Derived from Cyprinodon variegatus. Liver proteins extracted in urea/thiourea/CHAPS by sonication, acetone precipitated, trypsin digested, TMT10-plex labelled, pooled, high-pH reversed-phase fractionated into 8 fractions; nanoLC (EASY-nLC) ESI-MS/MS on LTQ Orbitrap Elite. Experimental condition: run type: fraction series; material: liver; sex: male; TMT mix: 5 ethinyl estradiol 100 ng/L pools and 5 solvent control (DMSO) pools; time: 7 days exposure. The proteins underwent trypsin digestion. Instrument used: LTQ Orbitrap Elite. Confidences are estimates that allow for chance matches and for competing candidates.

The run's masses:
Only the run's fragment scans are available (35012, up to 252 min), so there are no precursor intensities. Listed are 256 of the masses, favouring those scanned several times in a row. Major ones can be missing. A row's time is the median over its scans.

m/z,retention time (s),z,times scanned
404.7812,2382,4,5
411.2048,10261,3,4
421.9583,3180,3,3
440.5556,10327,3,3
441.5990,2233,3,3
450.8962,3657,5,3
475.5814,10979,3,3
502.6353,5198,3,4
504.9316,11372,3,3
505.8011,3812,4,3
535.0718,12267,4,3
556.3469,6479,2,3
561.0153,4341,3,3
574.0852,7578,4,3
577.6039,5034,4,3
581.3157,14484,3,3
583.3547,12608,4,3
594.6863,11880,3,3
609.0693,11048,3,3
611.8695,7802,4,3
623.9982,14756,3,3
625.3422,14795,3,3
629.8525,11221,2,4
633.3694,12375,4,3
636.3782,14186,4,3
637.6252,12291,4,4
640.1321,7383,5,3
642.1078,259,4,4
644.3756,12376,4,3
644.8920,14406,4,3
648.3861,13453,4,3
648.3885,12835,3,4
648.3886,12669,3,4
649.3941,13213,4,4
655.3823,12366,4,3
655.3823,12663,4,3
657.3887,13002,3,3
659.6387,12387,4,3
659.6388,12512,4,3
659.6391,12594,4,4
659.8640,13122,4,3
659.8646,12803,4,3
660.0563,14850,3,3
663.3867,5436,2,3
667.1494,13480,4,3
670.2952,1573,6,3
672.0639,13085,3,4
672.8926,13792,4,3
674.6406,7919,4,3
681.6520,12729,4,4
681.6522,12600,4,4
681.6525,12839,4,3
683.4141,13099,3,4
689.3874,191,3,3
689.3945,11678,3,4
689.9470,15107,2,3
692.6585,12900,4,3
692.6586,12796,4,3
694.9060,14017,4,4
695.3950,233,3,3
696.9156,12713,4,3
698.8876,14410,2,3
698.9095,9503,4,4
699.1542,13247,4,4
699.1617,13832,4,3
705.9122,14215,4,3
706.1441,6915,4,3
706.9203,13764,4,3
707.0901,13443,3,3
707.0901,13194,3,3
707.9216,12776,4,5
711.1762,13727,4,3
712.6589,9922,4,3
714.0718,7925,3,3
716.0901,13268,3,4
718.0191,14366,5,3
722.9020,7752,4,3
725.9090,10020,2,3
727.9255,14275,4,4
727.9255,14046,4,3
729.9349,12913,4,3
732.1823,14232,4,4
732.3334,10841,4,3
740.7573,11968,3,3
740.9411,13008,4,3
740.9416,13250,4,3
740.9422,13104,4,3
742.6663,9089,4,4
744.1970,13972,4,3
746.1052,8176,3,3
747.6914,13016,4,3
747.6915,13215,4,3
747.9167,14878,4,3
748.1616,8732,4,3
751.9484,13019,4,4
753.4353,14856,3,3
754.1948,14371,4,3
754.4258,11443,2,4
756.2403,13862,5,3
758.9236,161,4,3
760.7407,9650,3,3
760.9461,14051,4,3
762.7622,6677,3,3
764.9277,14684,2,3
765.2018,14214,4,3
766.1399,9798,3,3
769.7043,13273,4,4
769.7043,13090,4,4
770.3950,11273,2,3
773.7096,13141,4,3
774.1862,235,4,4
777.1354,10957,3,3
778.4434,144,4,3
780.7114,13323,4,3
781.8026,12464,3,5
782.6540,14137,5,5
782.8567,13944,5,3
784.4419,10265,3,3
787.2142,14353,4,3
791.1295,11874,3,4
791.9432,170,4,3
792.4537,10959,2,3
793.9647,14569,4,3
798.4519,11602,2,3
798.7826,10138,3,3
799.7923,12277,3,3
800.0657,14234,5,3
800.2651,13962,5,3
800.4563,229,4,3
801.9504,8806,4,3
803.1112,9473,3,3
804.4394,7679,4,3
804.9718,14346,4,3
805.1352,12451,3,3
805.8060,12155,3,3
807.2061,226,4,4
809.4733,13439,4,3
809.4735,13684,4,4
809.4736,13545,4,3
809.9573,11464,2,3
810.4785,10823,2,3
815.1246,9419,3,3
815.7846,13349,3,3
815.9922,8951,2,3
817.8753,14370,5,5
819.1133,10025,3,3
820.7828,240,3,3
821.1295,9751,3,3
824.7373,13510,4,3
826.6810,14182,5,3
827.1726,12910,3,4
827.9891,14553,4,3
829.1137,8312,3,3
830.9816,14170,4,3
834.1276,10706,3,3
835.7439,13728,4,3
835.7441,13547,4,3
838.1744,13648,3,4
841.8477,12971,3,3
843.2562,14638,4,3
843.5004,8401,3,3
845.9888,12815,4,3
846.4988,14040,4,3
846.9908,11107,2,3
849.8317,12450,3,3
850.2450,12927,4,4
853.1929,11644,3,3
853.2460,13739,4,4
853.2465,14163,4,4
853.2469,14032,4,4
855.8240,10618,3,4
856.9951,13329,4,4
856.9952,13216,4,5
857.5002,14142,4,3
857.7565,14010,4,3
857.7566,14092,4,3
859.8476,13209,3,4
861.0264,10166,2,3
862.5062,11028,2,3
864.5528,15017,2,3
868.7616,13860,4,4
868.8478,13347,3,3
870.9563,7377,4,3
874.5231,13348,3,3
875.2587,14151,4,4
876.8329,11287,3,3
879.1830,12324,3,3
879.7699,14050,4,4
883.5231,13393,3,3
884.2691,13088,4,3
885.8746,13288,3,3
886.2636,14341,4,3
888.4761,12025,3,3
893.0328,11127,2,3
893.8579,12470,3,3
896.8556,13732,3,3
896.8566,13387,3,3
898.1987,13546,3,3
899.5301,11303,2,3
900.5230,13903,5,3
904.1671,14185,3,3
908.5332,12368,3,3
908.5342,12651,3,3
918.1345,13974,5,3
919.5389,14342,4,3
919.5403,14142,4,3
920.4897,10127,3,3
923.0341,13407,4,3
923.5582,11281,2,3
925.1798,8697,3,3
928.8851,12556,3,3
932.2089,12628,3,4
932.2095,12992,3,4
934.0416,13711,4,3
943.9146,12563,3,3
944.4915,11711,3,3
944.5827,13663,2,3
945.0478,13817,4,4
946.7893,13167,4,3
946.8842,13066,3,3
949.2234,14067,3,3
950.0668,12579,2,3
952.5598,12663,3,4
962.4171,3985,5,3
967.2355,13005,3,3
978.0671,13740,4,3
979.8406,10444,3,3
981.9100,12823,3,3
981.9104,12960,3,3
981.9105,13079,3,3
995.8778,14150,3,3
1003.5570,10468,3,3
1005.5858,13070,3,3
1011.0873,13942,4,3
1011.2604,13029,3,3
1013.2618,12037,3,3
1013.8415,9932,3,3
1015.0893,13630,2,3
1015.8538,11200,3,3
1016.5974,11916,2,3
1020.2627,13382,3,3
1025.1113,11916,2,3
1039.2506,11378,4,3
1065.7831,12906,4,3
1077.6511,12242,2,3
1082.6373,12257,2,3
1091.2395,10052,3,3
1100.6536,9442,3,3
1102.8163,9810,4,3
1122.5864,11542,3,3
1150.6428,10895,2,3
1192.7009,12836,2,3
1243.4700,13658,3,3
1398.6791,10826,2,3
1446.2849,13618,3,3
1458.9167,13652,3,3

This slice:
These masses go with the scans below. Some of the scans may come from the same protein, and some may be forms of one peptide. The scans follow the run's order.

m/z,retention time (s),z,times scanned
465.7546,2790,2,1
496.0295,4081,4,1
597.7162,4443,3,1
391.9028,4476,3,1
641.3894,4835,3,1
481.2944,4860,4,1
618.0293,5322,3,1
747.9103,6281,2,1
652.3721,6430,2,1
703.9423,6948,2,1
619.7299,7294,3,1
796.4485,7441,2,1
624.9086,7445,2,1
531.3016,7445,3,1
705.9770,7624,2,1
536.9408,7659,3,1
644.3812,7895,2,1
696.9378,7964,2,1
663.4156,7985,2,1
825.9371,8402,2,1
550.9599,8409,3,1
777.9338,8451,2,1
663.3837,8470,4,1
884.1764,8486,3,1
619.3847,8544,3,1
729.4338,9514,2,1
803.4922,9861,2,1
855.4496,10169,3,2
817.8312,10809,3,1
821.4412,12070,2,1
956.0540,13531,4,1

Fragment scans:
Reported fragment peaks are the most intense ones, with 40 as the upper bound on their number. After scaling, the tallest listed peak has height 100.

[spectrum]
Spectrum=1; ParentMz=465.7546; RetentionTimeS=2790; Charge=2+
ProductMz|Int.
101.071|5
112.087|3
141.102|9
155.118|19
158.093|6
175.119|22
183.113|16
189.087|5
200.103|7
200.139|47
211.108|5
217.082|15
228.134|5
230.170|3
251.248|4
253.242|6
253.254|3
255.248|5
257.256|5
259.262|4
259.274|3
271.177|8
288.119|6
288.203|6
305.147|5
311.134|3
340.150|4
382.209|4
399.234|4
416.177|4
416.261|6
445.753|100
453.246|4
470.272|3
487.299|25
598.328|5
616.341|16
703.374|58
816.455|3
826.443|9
Peptide call: NILQESAR
Match probability: 0.98
Source protein: Si:ch211-153b23.5 (A0A3Q2DF12)
Fragment ions: y6 (703.374), a2 (200.139), y1 (175.119), y1-NH3 (158.093), internal-ESA (288.119), b2 (228.134), b2-NH3 (211.108), Q immonium (101.071), internal-QESA (416.177), R-NH3 immonium (112.087), y7 (816.455)

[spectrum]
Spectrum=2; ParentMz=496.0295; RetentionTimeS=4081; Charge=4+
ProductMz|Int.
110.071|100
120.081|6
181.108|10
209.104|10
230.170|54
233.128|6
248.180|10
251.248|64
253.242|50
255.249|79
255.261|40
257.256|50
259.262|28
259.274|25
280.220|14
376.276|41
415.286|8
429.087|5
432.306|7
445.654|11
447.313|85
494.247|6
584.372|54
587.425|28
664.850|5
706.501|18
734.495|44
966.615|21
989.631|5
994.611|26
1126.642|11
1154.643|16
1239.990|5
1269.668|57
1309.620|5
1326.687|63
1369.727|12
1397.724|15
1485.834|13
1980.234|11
Peptide call: [+229.1629]-K[+229.1629]FPYC[+57.0215]DGAHAK[+229.1629]
Match probability: 0.99
Source protein: Zgc:110843 (A0A3Q2DCZ6)
Fragment ions: H immonium (110.071), y2 (447.313), b7 (1326.687), b6 (1269.668), y3 (584.372), intact tag (230.170), b2 (734.495), y1 (376.276), b1 (587.425), b4 (994.611), a4 (966.615), a2 (706.501), b5 (1154.643), b8 (1397.724), a8 (1369.727), a5 (1126.642), internal-AH (209.104), internal-AH-CO (181.108), y7++ (494.247), F immonium (120.081)

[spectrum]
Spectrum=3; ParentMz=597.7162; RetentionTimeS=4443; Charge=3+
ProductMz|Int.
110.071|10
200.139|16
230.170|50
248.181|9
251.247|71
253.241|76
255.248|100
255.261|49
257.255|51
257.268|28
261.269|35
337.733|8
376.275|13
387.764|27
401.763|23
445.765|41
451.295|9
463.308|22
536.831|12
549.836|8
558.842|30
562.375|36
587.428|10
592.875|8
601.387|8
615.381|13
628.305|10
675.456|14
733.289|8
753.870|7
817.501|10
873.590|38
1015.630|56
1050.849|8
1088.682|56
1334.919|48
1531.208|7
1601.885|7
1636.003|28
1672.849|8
Peptide call: [+229.1629]-K[+229.1629]SQVNTIVSK[+229.1629]
Match probability: 0.99
Source protein: Zgc:110843 (A0A3Q2DCZ6)
Fragment ions: b5 (1015.630), intact tag (230.170), y3 (562.375), b6++ (558.842), b3++ (401.763), y2 (463.308), y4 (675.456), y1 (376.275), b7++ (615.381), b1 (587.428), b4++ (451.295), b2++ (337.733), b6-H2O++ (549.836)

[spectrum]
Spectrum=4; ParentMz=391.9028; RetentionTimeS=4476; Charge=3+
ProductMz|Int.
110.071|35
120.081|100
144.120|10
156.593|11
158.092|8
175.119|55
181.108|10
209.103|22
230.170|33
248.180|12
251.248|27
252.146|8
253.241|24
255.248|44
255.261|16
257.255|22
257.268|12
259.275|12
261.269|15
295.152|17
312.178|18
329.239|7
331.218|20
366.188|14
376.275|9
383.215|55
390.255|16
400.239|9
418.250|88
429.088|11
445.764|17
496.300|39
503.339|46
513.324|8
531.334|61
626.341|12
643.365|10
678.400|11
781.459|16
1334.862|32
Peptide call: [+229.1629]-TSLFIAHR
Match probability: 0.99
Source protein: Iron-sulfur clusters transporter ABCB7, mitochondrial (A0A3Q2DCJ0)
Fragment ions: F immonium (120.081), b2 (418.250), b3 (531.334), y1 (175.119), y3 (383.215), a3 (503.339), y4 (496.300), H immonium (110.071), intact tag (230.170), internal-AH (209.103), b1 (331.218), y2 (312.178), y2-NH3 (295.152), a2 (390.255), y3-NH3 (366.188), y5-NH3 (626.341), b4 (678.400), y2++ (156.593), y5 (643.365), internal-AH-CO (181.108), b2-H2O (400.239), b3-H2O (513.324), y1-NH3 (158.092)

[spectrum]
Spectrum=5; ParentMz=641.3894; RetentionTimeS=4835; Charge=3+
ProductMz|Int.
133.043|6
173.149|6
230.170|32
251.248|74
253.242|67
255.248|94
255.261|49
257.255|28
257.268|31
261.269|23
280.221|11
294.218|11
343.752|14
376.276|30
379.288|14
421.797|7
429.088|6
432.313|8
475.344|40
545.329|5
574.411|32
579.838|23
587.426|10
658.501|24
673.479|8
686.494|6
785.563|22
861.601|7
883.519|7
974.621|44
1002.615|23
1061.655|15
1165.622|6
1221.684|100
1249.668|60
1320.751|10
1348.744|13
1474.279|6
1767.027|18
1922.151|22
Peptide call: [+229.1629]-K[+229.1629]VVGC[+57.0215]SC[+57.0215]VVVK[+229.1629]
Match probability: 0.99
Source protein: 40S ribosomal protein S12 (A0A3Q2D9Z4)
Fragment ions: a7 (1221.684), b7 (1249.668), a5 (974.621), y2 (475.344), y3 (574.411), intact tag (230.170), y1 (376.276), a2 (658.501), b5 (1002.615), prec (1922.151), b3 (785.563), b2++ (343.752), b8 (1348.744), b1++ (294.218), a8 (1320.751), b1 (587.426), y4 (673.479), b4++ (421.797), C(cam) immonium (133.043), b2 (686.494), b6++ (545.329)

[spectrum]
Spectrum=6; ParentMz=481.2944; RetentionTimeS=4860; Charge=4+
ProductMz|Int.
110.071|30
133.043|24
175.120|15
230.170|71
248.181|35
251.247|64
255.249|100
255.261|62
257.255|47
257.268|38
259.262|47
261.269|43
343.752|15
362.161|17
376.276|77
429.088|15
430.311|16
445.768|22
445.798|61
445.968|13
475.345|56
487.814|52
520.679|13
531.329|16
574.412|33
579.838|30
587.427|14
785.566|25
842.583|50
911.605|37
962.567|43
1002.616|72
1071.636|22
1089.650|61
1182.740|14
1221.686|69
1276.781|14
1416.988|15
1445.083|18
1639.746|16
Same neutral mass as scan 5, in a different charge state and at about the same time. The peaks in common include that scan's b1, b2++, b3, b5, y1, y2 and y3.
Peptide call: [+229.1629]-K[+229.1629]VVGC[+57.0215]SC[+57.0215]VVVK[+229.1629]
Match probability: 0.99
Source protein: 40S ribosomal protein S12 (A0A3Q2D9Z4)
Fragment ions: y1 (376.276), b5 (1002.616), intact tag (230.170), b6 (1089.650), y2 (475.345), b4 (842.583), y3 (574.412), b3 (785.566), C(cam) immonium (133.043), b6-H2O (1071.636), b2++ (343.752), b1 (587.427)

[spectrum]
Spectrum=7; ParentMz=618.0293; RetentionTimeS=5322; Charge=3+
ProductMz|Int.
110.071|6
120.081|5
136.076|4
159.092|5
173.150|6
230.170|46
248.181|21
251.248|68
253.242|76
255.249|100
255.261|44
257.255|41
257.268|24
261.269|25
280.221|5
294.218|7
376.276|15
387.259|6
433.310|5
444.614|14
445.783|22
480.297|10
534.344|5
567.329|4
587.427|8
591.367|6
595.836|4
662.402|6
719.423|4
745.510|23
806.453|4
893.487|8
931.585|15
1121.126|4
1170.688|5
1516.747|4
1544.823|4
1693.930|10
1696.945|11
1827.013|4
Peptide call: [+229.1629]-K[+229.1629]WWSSGAGSAK[+229.1629]
Match probability: 0.99
Source protein: Acyl-CoA dehydrogenase family member 11 (A0A3Q2DNG6)
Fragment ions: intact tag (230.170), a2 (745.510), y1 (376.276), a3 (931.585), b3++ (480.297), y8 (893.487), b1 (587.427), b1++ (294.218), b2++ (387.259), y4 (591.367), y5 (662.402), y3 (534.344), W immonium (159.092), y7 (806.453), y6 (719.423), b6++ (595.836), b5++ (567.329)

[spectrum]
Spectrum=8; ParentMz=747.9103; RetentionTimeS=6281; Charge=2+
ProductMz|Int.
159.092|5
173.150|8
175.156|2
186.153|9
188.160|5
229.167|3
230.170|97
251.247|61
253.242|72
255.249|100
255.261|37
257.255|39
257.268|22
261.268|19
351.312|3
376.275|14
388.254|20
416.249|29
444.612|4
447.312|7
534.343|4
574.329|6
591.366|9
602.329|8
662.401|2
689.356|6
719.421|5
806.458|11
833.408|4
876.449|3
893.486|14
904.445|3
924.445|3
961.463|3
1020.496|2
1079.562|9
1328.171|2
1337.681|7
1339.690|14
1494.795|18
Compared with scan 7, the neutral mass is about 357.26 Da lighter. Recurring here: that scan's y1, y3, y4, y5, y6, y7 and y8.
Peptide call: [+229.1629]-WWSSGAGSAK[+229.1629]
Match probability: 0.99
Source protein: Acyl-CoA dehydrogenase family member 11 (A0A3Q2DNG6)
Fragment ions: intact tag (230.170), b1 (416.249), a1 (388.254), prec (1494.795), y8 (893.486), y1 (376.275), y7 (806.458), y4 (591.366), y9 (1079.562), b2 (602.329), y2 (447.312), b3 (689.356), a2 (574.329), W immonium (159.092), y6 (719.421), y3 (534.343), b5 (833.408), y8-NH3 (876.449), b7 (961.463), b6 (904.445), y5 (662.401)

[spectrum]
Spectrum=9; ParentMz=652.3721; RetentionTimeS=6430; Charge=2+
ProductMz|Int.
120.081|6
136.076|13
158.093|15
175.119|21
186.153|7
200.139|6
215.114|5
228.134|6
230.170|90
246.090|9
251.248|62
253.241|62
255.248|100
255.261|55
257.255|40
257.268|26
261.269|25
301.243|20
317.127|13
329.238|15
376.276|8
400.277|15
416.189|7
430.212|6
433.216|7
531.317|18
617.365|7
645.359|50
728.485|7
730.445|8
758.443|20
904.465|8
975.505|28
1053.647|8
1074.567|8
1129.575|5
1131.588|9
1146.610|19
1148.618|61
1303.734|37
Peptide call: [+229.1629]-VAMNILNSGR
Match probability: 0.99
Source protein: Acyl-CoA dehydrogenase family, member 9 (A0A3Q2FE25)
Fragment ions: intact tag (230.170), b4 (645.359), prec (1303.734), y9 (975.505), y1 (175.119), b5 (758.443), a1 (301.243), b3 (531.317), b1 (329.238), b2 (400.277), y1-NH3 (158.093), internal-AMN (317.127), a5 (730.445), y8 (904.465), y4-NH3 (416.189), a4 (617.365), y4 (433.216), internal-AMNI (430.212), y2-NH3 (215.114)

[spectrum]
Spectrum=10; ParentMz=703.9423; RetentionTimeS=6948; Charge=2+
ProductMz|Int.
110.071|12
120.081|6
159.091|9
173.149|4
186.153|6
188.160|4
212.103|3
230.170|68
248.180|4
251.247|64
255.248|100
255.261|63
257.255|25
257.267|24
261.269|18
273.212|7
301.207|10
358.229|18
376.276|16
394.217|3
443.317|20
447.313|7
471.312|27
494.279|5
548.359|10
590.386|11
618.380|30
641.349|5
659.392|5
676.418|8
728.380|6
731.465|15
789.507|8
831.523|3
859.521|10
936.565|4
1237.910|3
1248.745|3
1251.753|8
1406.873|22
Peptide call: [+229.1629]-AGLFLQTAK[+229.1629]
Match probability: 0.99
Source protein: Acyl-CoA dehydrogenase family member 11 (A0A3Q2DNG6)
Fragment ions: intact tag (230.170), b4 (618.380), b3 (471.312), prec (1406.873), a3 (443.317), b2 (358.229), y1 (376.276), b5 (731.465), a4 (590.386), y3 (548.359), b6 (859.521), b1 (301.207), y4 (676.418), y5 (789.507), y2 (447.313), a1 (273.212), F immonium (120.081), y4-NH3 (659.392), y6 (936.565), a6 (831.523)

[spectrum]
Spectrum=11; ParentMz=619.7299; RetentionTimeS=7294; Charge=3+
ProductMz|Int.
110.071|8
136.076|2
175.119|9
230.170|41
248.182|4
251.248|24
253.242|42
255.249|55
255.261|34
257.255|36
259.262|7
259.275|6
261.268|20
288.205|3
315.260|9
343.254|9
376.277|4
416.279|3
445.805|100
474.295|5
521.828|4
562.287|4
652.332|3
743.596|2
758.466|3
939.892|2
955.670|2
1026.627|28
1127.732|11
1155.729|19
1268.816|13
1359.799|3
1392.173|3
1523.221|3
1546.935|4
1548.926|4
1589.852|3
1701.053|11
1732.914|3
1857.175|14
Peptide call: [+229.1629]-IMK[+229.1629]PGGLIVTTLR
Match probability: 0.99
Source protein: Zgc:194242 (A0A3Q2FXE4)
Fragment ions: intact tag (230.170), y10 (1026.627), b7 (1155.729), prec (1857.175), b8 (1268.816), a7 (1127.732), b1 (343.254), y1 (175.119), a1 (315.260), b2 (474.295), b6++ (521.828), y2 (288.205), b3++ (416.279)

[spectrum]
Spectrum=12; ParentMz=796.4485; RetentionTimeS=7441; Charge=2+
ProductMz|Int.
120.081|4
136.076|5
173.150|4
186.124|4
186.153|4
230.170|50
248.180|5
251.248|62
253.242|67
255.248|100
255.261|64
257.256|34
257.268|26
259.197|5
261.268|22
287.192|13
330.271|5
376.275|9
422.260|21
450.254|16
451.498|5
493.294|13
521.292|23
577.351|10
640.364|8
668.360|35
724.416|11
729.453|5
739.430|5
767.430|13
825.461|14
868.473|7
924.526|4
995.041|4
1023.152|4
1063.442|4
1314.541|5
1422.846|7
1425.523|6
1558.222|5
Peptide call: [+229.1629]-GYAFVTFSNK[+229.1629]
Match probability: 0.99
Source protein: APOBEC1 complementation factor (A0A3Q2CSH6)
Fragment ions: intact tag (230.170), b4 (668.360), b3 (521.292), a2 (422.260), b2 (450.254), y5 (825.461), b5 (767.430), a3 (493.294), b1 (287.192), y4 (724.416), y3 (577.351), y1 (376.275), a4 (640.364), b6 (868.473), Y immonium (136.076), a5 (739.430), a1 (259.197), F immonium (120.081), y6 (924.526)

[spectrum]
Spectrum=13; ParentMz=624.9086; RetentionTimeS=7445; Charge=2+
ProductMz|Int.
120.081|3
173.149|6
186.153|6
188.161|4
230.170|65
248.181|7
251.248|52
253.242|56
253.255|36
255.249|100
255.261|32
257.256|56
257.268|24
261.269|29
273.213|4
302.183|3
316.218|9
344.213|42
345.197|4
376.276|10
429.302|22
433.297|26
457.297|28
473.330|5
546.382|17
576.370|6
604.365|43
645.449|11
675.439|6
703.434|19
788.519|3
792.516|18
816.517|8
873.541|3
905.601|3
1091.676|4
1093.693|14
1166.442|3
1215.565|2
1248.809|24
Peptide call: [+229.1629]-VQFVLGK[+229.1629]
Match probability: 0.80
Source protein: Transforming growth factor, beta receptor associated protein 1 (A0A3Q2CPK5), if the peptide is right
Fragment ions: intact tag (230.170), b3 (604.365), b2 (457.297), y2 (433.297), prec (1248.809), a2 (429.302), b4 (703.434), y5 (792.516), y3 (546.382), y4 (645.449), y1 (376.276), b5 (816.517), a4 (675.439), a3 (576.370), F immonium (120.081), b6 (873.541), a5 (788.519)

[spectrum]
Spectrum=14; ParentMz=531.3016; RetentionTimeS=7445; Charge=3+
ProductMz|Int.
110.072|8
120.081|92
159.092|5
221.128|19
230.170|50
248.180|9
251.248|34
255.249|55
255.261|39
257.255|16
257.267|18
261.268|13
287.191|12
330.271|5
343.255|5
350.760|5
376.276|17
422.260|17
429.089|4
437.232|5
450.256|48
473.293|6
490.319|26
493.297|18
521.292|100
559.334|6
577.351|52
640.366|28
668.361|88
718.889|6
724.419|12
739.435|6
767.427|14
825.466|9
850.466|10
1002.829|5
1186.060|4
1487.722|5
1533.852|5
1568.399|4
Same neutral mass as scan 12, at another charge and at about the same time. Shared peaks include that scan's b2, b3, b4, b5, y1, y3, y4 and y5.
Peptide call: [+229.1629]-GYAFVTFSNK[+229.1629]
Match probability: 0.99
Source protein: APOBEC1 complementation factor (A0A3Q2CSH6)
Fragment ions: b3 (521.292), F immonium (120.081), b4 (668.361), y3 (577.351), intact tag (230.170), b2 (450.256), a4 (640.366), y2 (490.319), a3 (493.297), y1 (376.276), a2 (422.260), b5 (767.427), y4 (724.419), b1 (287.191), b6-H2O (850.466), y5 (825.466), y3-H2O (559.334), y2-NH3 (473.293), a5 (739.435)

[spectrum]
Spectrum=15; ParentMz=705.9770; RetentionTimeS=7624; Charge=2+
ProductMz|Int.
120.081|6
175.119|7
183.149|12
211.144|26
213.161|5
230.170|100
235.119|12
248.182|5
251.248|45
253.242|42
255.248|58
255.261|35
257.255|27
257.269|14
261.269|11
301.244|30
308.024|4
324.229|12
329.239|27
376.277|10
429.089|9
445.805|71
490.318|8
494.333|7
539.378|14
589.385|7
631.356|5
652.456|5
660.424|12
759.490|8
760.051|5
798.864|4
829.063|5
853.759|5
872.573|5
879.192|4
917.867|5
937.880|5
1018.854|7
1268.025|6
Peptide call: [+229.1629]-VPIIVAVNK[+229.1629]
Match probability: 0.99
Source protein: Translation initiation factor IF-2, mitochondrial (A0A3Q2GDX1)
Fragment ions: intact tag (230.170), a1 (301.244), b1 (329.239), b3 (539.378), y4 (660.424), y1 (376.277), y5 (759.490), y2 (490.318), y3 (589.385), b4 (652.456), y6 (872.573)

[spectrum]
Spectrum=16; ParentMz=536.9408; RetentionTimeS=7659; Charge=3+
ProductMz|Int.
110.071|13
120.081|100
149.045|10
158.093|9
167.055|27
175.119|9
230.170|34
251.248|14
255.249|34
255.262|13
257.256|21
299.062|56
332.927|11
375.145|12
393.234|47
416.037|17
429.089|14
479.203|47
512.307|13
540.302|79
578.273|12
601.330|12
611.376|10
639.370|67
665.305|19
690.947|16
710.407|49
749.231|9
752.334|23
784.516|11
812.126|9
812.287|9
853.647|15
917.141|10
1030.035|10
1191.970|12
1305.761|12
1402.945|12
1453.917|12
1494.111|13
Peptide call: [+229.1629]-YFVAFSSVSC[+57.0215]GR
Match probability: 0.99
Source protein: Fatty acid synthase (A0A3Q2DDZ3)
Fragment ions: F immonium (120.081), b2 (540.302), b3 (639.370), b4 (710.407), b1 (393.234), y4 (479.203), intact tag (230.170), y7 (752.334), y6 (665.305), a2 (512.307), y3-NH3 (375.145), y5 (578.273), a3 (611.376), y1-NH3 (158.093), y1 (175.119)

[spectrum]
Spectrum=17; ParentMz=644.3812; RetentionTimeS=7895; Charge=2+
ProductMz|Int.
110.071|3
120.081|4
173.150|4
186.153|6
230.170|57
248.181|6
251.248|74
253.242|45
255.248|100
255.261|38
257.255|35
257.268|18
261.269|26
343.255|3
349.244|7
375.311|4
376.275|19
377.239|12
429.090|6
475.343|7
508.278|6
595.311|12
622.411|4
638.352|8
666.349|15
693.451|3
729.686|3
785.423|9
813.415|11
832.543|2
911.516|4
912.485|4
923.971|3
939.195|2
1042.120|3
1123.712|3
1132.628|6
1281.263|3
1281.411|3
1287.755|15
Peptide call: [+229.1629]-FMSAFVK[+229.1629]
Match probability: 0.99
Source protein: Dihydrolipoyllysine-residue succinyltransferase component of 2-oxoglutarate dehydrogenase complex, mitochondrial (A0A3Q2DIG8)
Fragment ions: intact tag (230.170), y1 (376.275), prec (1287.755), b4 (666.349), b3 (595.311), b1 (377.239), b5 (813.415), a5 (785.423), a4 (638.352), y2 (475.343), a1 (349.244), b2 (508.278), y6 (911.516), b6 (912.485), F immonium (120.081), y3 (622.411), y4 (693.451)

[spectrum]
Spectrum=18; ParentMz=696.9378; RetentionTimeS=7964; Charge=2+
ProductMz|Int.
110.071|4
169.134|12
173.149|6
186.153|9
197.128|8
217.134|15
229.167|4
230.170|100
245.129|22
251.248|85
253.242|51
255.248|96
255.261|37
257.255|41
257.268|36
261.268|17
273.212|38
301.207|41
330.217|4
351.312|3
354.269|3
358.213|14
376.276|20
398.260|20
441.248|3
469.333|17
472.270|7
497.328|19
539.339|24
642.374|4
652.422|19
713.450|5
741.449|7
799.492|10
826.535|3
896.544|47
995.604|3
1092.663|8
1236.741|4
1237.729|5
Peptide call: [+229.1629]-APVPFLYK[+229.1629]
Match probability: 0.99
Source protein: Cytochrome P450 2G1-like (A0A3Q2FQG3)
Fragment ions: intact tag (230.170), y5 (896.544), b1 (301.207), a1 (273.212), y2 (539.339), b2 (398.260), y1 (376.276), y3 (652.422), b3 (497.328), a3 (469.333), internal-PFL (358.213), y4 (799.492), y7 (1092.663), b5 (741.449), a5 (713.450), y6 (995.604), internal-PVPF (441.248)

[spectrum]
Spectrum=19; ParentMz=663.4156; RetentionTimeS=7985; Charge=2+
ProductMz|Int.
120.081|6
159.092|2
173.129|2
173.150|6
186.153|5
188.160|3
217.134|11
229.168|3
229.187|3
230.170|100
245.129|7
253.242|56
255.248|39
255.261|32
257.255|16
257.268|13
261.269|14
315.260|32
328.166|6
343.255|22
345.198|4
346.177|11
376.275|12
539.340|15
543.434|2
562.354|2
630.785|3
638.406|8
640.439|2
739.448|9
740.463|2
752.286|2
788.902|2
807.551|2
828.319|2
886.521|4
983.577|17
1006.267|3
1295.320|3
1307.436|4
Peptide call: [+229.1629]-LPFTVYK[+229.1629]
Match probability: 0.95
Source protein: Intercellular adhesion molecule 3 (A0A3Q2CZP9)
Fragment ions: intact tag (230.170), a1 (315.260), b1 (343.255), y6 (983.577), y2 (539.340), y1 (376.275), internal-PFT (346.177), y4 (739.448), y3 (638.406), internal-PFT-H2O (328.166), F immonium (120.081), y5 (886.521)

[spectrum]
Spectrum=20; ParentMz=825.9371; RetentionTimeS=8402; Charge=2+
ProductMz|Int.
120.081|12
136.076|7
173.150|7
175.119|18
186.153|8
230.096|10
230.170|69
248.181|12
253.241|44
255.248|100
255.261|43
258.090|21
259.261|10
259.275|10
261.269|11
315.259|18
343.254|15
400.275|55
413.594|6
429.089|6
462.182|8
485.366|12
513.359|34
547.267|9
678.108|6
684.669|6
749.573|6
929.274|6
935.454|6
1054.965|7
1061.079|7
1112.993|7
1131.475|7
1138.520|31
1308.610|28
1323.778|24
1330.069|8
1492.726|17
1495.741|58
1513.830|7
Peptide call: [+229.1629]-LGLPC[+57.0215]FGLQC[+57.0215]TR
Match probability: 0.90
Source protein: Fatty acid synthase (A0A3Q2DDZ3)
Fragment ions: intact tag (230.170), b2 (400.275), b3 (513.359), y9 (1138.520), y11 (1308.610), y1 (175.119), a1 (315.259), b1 (343.254), F immonium (120.081), a3 (485.366), internal-PC[+57.0215]FG (462.182)

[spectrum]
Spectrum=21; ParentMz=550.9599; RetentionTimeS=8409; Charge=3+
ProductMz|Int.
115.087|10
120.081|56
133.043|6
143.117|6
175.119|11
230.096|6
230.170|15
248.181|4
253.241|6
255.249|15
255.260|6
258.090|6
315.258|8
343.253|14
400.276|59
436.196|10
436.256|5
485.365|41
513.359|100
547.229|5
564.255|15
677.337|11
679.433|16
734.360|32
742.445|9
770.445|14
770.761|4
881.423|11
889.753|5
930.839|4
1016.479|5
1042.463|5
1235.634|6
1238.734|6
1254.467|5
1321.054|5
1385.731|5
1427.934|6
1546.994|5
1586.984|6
The same neutral mass as scan 20, at another charge and at about the same time. Shared peaks include scan 20's b1, b2, b3 and y1.
Peptide call: [+229.1629]-LGLPC[+57.0215]FGLQC[+57.0215]TR
Match probability: 0.99
Source protein: Fatty acid synthase (A0A3Q2DDZ3)
Fragment ions: b3 (513.359), b2 (400.276), F immonium (120.081), a3 (485.365), y6 (734.360), y4 (564.255), intact tag (230.170), b1 (343.253), b5 (770.445), y7 (881.423), y1 (175.119), y5 (677.337), y3 (436.196), a5 (742.445), a1 (315.258), internal-PC[+57.0215] (258.090), C(cam) immonium (133.043), internal-PC[+57.0215]-CO (230.096), y4-NH3 (547.229)

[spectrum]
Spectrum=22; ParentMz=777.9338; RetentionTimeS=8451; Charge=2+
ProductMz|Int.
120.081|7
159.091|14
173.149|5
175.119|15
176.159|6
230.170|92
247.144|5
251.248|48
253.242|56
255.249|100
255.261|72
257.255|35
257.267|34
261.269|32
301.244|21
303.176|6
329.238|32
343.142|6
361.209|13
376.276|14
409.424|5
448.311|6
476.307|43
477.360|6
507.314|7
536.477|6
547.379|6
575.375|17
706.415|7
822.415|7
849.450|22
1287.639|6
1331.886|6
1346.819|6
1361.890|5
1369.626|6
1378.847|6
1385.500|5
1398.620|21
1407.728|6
Peptide call: [+229.1629]-VFVMPGGMMK[+229.1629]
Match probability: 0.99
Source protein: Proteasome activator complex subunit 3 (A0A3Q2DU79)
Fragment ions: intact tag (230.170), b2 (476.307), b1 (329.238), y6 (849.450), a1 (301.244), b3 (575.375), y1 (376.276), F immonium (120.081), b4 (706.415), y2 (507.314), a2 (448.311), a3 (547.379), internal-MPGG (343.142)

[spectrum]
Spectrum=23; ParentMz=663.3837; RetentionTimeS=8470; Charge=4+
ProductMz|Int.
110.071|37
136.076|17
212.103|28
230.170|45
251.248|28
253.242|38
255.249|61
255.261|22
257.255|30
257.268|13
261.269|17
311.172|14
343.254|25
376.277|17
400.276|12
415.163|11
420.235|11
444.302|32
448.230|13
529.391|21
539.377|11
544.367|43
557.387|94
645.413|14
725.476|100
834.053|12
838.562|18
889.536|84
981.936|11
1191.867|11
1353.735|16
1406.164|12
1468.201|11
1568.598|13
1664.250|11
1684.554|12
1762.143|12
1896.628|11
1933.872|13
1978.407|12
Peptide call: [+229.1629]-ITIPALANQYPNVHPFTPAK[+229.1629]
Match probability: 0.90
Source protein: APOBEC1 complementation factor (A0A3Q2CSH6)
Fragment ions: b5 (725.476), b3 (557.387), y6 (889.536), intact tag (230.170), y3 (544.367), H immonium (110.071), b2 (444.302), internal-PN (212.103), b1 (343.254), a3 (529.391), b6 (838.562), y1 (376.277), Y immonium (136.076), y4 (645.413), internal-PNV (311.172), internal-PNVH (448.230), b3-H2O (539.377)

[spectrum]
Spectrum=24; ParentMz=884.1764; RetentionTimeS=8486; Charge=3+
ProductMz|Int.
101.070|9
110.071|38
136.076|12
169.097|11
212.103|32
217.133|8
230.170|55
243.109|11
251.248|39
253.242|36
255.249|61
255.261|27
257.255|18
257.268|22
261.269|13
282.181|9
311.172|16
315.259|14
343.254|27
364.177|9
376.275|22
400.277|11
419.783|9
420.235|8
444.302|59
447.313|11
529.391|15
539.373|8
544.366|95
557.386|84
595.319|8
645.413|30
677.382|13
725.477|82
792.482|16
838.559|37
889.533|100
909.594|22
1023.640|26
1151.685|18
The same neutral mass as scan 23, in a different charge state and at about the same time. Shared peaks include scan 23's b2, b3, b5, b6, y1, y3, y4 and y6.
Peptide call: [+229.1629]-ITIPALANQYPNVHPFTPAK[+229.1629]
Match probability: 0.99
Source protein: APOBEC1 complementation factor (A0A3Q2CSH6)
Fragment ions: y6 (889.533), y3 (544.366), b3 (557.386), b5 (725.477), b2 (444.302), intact tag (230.170), H immonium (110.071), b6 (838.559), internal-PN (212.103), y4 (645.413), b1 (343.254), b8 (1023.640), y1 (376.275), b7 (909.594), y5 (792.482), internal-PNV (311.172), a3 (529.391), a1 (315.259), Y immonium (136.076), internal-PA (169.097), y2 (447.313), internal-NQ (243.109), Q immonium (101.070), internal-IPA (282.181), b3-H2O (539.373), internal-PALANQ (595.319)

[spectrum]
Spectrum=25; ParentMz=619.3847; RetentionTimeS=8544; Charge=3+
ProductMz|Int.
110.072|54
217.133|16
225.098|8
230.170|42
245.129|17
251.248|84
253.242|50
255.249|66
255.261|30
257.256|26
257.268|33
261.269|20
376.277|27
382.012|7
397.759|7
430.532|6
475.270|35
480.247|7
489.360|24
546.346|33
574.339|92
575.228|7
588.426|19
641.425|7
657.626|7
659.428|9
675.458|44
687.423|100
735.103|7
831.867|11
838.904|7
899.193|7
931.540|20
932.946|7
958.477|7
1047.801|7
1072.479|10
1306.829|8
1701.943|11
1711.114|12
Peptide call: [+229.1629]-GTSVIPFLHSVLK[+229.1629]
Match probability: 0.99
Source protein: Cytochrome P450 2G1-like (A0A3Q2FQG3)
Fragment ions: b5 (687.423), b4 (574.339), H immonium (110.072), y4 (675.458), intact tag (230.170), b3 (475.270), a4 (546.346), y1 (376.277), y2 (489.360), b7 (931.540), y3 (588.426), internal-PF (245.129), internal-PF-CO (217.133), a5 (659.428), internal-HS (225.098), y5-H2O++ (397.759)

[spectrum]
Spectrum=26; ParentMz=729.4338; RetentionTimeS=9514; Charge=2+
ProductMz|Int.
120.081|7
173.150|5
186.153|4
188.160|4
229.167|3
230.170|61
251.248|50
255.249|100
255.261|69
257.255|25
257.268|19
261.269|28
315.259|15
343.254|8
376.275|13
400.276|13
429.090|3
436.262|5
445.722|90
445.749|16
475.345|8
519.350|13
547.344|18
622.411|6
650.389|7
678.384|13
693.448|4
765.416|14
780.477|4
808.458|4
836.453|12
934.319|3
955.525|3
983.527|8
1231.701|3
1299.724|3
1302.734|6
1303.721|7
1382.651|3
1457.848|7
Relative to scan 17, this peptide measures about 170.11 Da heavier. Shared peaks include scan 17's y1, y2, y3 and y4. Shifted by that mass: that scan's b1 to 547.344 (b3 here), b2 to 678.384 (b4 here), b3 to 765.416 (b5 here), b4 to 836.453 (b6 here), b5 to 983.527 (b7 here).
Peptide call: [+229.1629]-LGFMSAFVK[+229.1629]
Match probability: 0.99
Source protein: Dihydrolipoyllysine-residue succinyltransferase component of 2-oxoglutarate dehydrogenase complex, mitochondrial (A0A3Q2DIG8)
Fragment ions: intact tag (230.170), b3 (547.344), a1 (315.259), b5 (765.416), y1 (376.275), a3 (519.350), b2 (400.276), b4 (678.384), b6 (836.453), b7 (983.527), b1 (343.254), y2 (475.345), a4 (650.389), F immonium (120.081), y3 (622.411), a6 (808.458), y4 (693.448), y5 (780.477), a7 (955.525)

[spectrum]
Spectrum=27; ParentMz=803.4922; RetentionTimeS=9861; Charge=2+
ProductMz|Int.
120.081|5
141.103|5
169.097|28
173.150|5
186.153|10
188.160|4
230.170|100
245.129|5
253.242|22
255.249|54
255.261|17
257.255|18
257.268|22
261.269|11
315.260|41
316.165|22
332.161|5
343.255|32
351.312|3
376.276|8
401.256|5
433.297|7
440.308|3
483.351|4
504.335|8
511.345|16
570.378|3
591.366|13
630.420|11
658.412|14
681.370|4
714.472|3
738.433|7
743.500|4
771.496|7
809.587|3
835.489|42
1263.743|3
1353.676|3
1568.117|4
Peptide call: [+229.1629]-LPAFLPFSAGK[+229.1629]
Match probability: 0.99
Source protein: Cytochrome P450 2G1-like (A0A3Q2FQG3)
Fragment ions: intact tag (230.170), y6 (835.489), a1 (315.260), b1 (343.255), internal-PAF (316.165), b3 (511.345), b4 (658.412), y4 (591.366), a4 (630.420), y3 (504.335), y1 (376.276), b5 (771.496), y5 (738.433), y2 (433.297), internal-PFS (332.161), F immonium (120.081), a3 (483.351), a5 (743.500), b2 (440.308)

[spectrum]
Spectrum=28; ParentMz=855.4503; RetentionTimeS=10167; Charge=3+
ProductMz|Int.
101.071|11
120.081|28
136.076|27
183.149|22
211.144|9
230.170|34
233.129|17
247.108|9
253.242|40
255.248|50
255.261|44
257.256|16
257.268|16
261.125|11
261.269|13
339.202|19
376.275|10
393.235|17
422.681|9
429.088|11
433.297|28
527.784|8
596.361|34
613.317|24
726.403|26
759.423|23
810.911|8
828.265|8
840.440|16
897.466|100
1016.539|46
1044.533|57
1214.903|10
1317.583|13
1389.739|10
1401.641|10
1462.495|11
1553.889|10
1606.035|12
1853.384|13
Peptide call: [+229.1629]-YYGIGGGFPLQYYPYYGK[+229.1629]
Match probability: 0.99
Source protein: Sodium/potassium-transporting ATPase subunit beta (A0A3Q2DP49)
Fragment ions: b7 (897.466), b8 (1044.533), a8 (1016.539), intact tag (230.170), y3 (596.361), y2 (433.297), F immonium (120.081), Y immonium (136.076), b4 (726.403), b3 (613.317), y4 (759.423), internal-PL-CO (183.149), internal-PLQ (339.202), internal-YP-CO (233.129), b1 (393.235), b6 (840.440), internal-YP (261.125), Q immonium (101.071), y1 (376.275), internal-PL (211.144)

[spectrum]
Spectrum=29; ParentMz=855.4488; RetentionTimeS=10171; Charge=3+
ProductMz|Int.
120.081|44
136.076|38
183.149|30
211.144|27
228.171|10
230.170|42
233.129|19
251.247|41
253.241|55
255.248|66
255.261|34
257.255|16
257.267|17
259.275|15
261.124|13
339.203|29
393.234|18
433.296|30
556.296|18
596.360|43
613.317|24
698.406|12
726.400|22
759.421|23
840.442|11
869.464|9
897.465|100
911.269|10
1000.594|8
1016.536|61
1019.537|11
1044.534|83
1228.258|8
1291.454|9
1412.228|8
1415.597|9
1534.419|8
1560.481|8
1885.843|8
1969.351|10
The same precursor as scan 28 and at about the same time. The peaks in common include scan 28's b3, b4, b6, b7, b8, y2, y3 and y4.
Peptide call: [+229.1629]-YYGIGGGFPLQYYPYYGK[+229.1629]
Match probability: 0.99
Source protein: Sodium/potassium-transporting ATPase subunit beta (A0A3Q2DP49)
Fragment ions: b7 (897.465), b8 (1044.534), a8 (1016.536), F immonium (120.081), y3 (596.360), intact tag (230.170), Y immonium (136.076), y2 (433.296), internal-PL-CO (183.149), internal-PLQ (339.203), internal-PL (211.144), b3 (613.317), y4 (759.421), b4 (726.400), internal-YP-CO (233.129), b1 (393.234), b2 (556.296), internal-YP (261.124), a4 (698.406), b6 (840.442), y6 (1019.537), a7 (869.464)

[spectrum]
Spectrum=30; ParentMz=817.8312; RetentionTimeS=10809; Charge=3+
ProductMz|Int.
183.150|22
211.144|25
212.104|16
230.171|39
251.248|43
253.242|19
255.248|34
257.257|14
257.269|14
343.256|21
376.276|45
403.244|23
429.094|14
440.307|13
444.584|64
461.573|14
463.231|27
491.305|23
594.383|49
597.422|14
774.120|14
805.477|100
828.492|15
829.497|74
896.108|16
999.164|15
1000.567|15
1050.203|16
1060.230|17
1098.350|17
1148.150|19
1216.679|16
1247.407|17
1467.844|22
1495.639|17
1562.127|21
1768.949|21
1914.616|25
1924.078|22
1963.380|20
Peptide call: [+229.1629]-LPPGPNPLPLIGNLPQIDK[+229.1629]
Match probability: 0.90
Source protein: Cytochrome P450 2G1-like (A0A3Q2FQG3)
Fragment ions: b6 (805.477), y5 (829.497), b4 (594.383), y1 (376.276), intact tag (230.171), internal-PPGPN (463.231), y2 (491.305), b1 (343.256), b2 (440.307)

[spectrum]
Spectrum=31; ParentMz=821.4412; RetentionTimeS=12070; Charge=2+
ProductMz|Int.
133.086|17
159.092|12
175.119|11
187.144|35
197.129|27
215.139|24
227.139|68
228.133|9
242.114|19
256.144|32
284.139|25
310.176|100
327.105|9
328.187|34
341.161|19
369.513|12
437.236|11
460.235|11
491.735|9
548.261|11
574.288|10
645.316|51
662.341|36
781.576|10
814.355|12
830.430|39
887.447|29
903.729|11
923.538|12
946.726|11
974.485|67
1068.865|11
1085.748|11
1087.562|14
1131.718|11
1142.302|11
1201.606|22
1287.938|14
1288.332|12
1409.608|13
Peptide call: [+42.0106]-ALTLNLSGPAPWGFR
Match probability: 0.99
Source protein: PDZ and LIM domain protein 2 (A0A3Q2EGC1)
Fragment ions: b3-H2O (310.176), b2 (227.139), y9 (974.485), y5-NH3 (645.316), y7 (830.430), y5 (662.341), internal-LT-CO (187.144), b3 (328.187), internal-PW-CO (256.144), y8 (887.447), internal-LT-H2O (197.129), internal-PW (284.139), internal-LT (215.139), y11 (1201.606), internal-SGP (242.114), internal-PWG (341.161), y10 (1087.562), W immonium (159.092), y4-NH3 (548.261), y1 (175.119), internal-LN (228.133)

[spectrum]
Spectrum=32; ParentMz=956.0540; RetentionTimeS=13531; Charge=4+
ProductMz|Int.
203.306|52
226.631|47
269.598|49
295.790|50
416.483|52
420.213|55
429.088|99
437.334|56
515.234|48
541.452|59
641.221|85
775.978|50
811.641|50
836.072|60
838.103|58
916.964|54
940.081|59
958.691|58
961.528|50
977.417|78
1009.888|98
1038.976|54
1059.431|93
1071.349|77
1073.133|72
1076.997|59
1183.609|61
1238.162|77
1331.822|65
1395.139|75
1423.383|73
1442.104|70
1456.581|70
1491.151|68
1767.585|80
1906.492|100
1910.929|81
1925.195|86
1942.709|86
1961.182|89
Peptide call: unassigned

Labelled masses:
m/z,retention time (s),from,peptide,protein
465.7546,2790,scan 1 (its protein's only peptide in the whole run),NILQESAR,Si:ch211-153b23.5 (A0A3Q2DF12) (rests on one peptide)
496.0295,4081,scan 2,[+229.1629]-K[+229.1629]FPYC[+57.0215]DGAHAK[+229.1629],Zgc:110843 (A0A3Q2DCZ6)
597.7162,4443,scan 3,[+229.1629]-K[+229.1629]SQVNTIVSK[+229.1629],Zgc:110843 (A0A3Q2DCZ6)
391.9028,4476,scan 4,[+229.1629]-TSLFIAHR,"Iron-sulfur clusters transporter ABCB7, mitochondrial (A0A3Q2DCJ0)"
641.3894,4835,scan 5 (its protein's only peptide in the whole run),[+229.1629]-K[+229.1629]VVGC[+57.0215]SC[+57.0215]VVVK[+229.1629],40S ribosomal protein S12 (A0A3Q2D9Z4) (rests on one peptide)
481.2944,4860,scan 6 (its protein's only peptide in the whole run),[+229.1629]-K[+229.1629]VVGC[+57.0215]SC[+57.0215]VVVK[+229.1629],40S ribosomal protein S12 (A0A3Q2D9Z4) (rests on one peptide)
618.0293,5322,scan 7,[+229.1629]-K[+229.1629]WWSSGAGSAK[+229.1629],Acyl-CoA dehydrogenase family member 11 (A0A3Q2DNG6)
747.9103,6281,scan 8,[+229.1629]-WWSSGAGSAK[+229.1629],Acyl-CoA dehydrogenase family member 11 (A0A3Q2DNG6)
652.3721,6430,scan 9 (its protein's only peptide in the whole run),[+229.1629]-VAMNILNSGR,"Acyl-CoA dehydrogenase family, member 9 (A0A3Q2FE25) (rests on one peptide)"
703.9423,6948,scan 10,[+229.1629]-AGLFLQTAK[+229.1629],Acyl-CoA dehydrogenase family member 11 (A0A3Q2DNG6)
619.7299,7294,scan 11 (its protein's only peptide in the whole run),[+229.1629]-IMK[+229.1629]PGGLIVTTLR,Zgc:194242 (A0A3Q2FXE4) (rests on one peptide)
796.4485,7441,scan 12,[+229.1629]-GYAFVTFSNK[+229.1629],APOBEC1 complementation factor (A0A3Q2CSH6)
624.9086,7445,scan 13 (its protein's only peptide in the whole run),[+229.1629]-VQFVLGK[+229.1629] (uncertain),"Transforming growth factor, beta receptor associated protein 1 (A0A3Q2CPK5), if the peptide is right (rests on one peptide)"
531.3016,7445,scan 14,[+229.1629]-GYAFVTFSNK[+229.1629],APOBEC1 complementation factor (A0A3Q2CSH6)
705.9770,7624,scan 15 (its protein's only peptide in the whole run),[+229.1629]-VPIIVAVNK[+229.1629],"Translation initiation factor IF-2, mitochondrial (A0A3Q2GDX1) (rests on one peptide)"
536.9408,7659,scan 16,[+229.1629]-YFVAFSSVSC[+57.0215]GR,Fatty acid synthase (A0A3Q2DDZ3)
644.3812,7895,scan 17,[+229.1629]-FMSAFVK[+229.1629],"Dihydrolipoyllysine-residue succinyltransferase component of 2-oxoglutarate dehydrogenase complex, mitochondrial (A0A3Q2DIG8)"
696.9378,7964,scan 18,[+229.1629]-APVPFLYK[+229.1629],Cytochrome P450 2G1-like (A0A3Q2FQG3)
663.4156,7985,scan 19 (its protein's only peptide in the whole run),[+229.1629]-LPFTVYK[+229.1629],Intercellular adhesion molecule 3 (A0A3Q2CZP9) (rests on one peptide)
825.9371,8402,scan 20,[+229.1629]-LGLPC[+57.0215]FGLQC[+57.0215]TR,Fatty acid synthase (A0A3Q2DDZ3)
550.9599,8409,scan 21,[+229.1629]-LGLPC[+57.0215]FGLQC[+57.0215]TR,Fatty acid synthase (A0A3Q2DDZ3)
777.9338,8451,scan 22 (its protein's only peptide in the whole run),[+229.1629]-VFVMPGGMMK[+229.1629],Proteasome activator complex subunit 3 (A0A3Q2DU79) (rests on one peptide)
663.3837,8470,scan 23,[+229.1629]-ITIPALANQYPNVHPFTPAK[+229.1629],APOBEC1 complementation factor (A0A3Q2CSH6)
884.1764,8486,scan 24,[+229.1629]-ITIPALANQYPNVHPFTPAK[+229.1629],APOBEC1 complementation factor (A0A3Q2CSH6)
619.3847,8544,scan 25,[+229.1629]-GTSVIPFLHSVLK[+229.1629],Cytochrome P450 2G1-like (A0A3Q2FQG3)
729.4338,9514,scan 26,[+229.1629]-LGFMSAFVK[+229.1629],"Dihydrolipoyllysine-residue succinyltransferase component of 2-oxoglutarate dehydrogenase complex, mitochondrial (A0A3Q2DIG8)"
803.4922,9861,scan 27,[+229.1629]-LPAFLPFSAGK[+229.1629],Cytochrome P450 2G1-like (A0A3Q2FQG3)
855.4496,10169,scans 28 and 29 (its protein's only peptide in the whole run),[+229.1629]-YYGIGGGFPLQYYPYYGK[+229.1629],Sodium/potassium-transporting ATPase subunit beta (A0A3Q2DP49) (rests on one peptide)
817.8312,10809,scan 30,[+229.1629]-LPPGPNPLPLIGNLPQIDK[+229.1629],Cytochrome P450 2G1-like (A0A3Q2FQG3)
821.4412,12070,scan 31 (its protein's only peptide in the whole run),[+42.0106]-ALTLNLSGPAPWGFR,PDZ and LIM domain protein 2 (A0A3Q2EGC1) (rests on one peptide)
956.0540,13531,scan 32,unknown,-

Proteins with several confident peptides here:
- Scans 2 and 3: 2 peptides of Zgc:110843 (A0A3Q2DCZ6). These scans cover residues 44-53 and 81-91 of its 110 residues.
- Scans 7, 8 and 10: 3 peptides of Acyl-CoA dehydrogenase family member 11 (A0A3Q2DNG6). These scans cover residues 362-370 and 528-538 of its 773 residues.
- Scans 12, 14, 23 and 24: 2 peptides of APOBEC1 complementation factor (A0A3Q2CSH6). These scans cover residues 98-107 and 492-511 of its 602 residues.
- Scans 16, 20 and 21: 2 peptides of Fatty acid synthase (A0A3Q2DDZ3). These scans cover residues 37-48 and 270-281 of its 393 residues.
- Scans 17 and 26: 2 peptides of Dihydrolipoyllysine-residue succinyltransferase component of 2-oxoglutarate dehydrogenase complex, mitochondrial (A0A3Q2DIG8). These scans cover residues 286-294 of its 461 residues.
- Scans 18, 25, 27 and 30: 4 peptides of Cytochrome P450 2G1-like (A0A3Q2FQG3). These scans cover residues 29-47, 98-105, 433-445 and 471-481 of its 539 residues.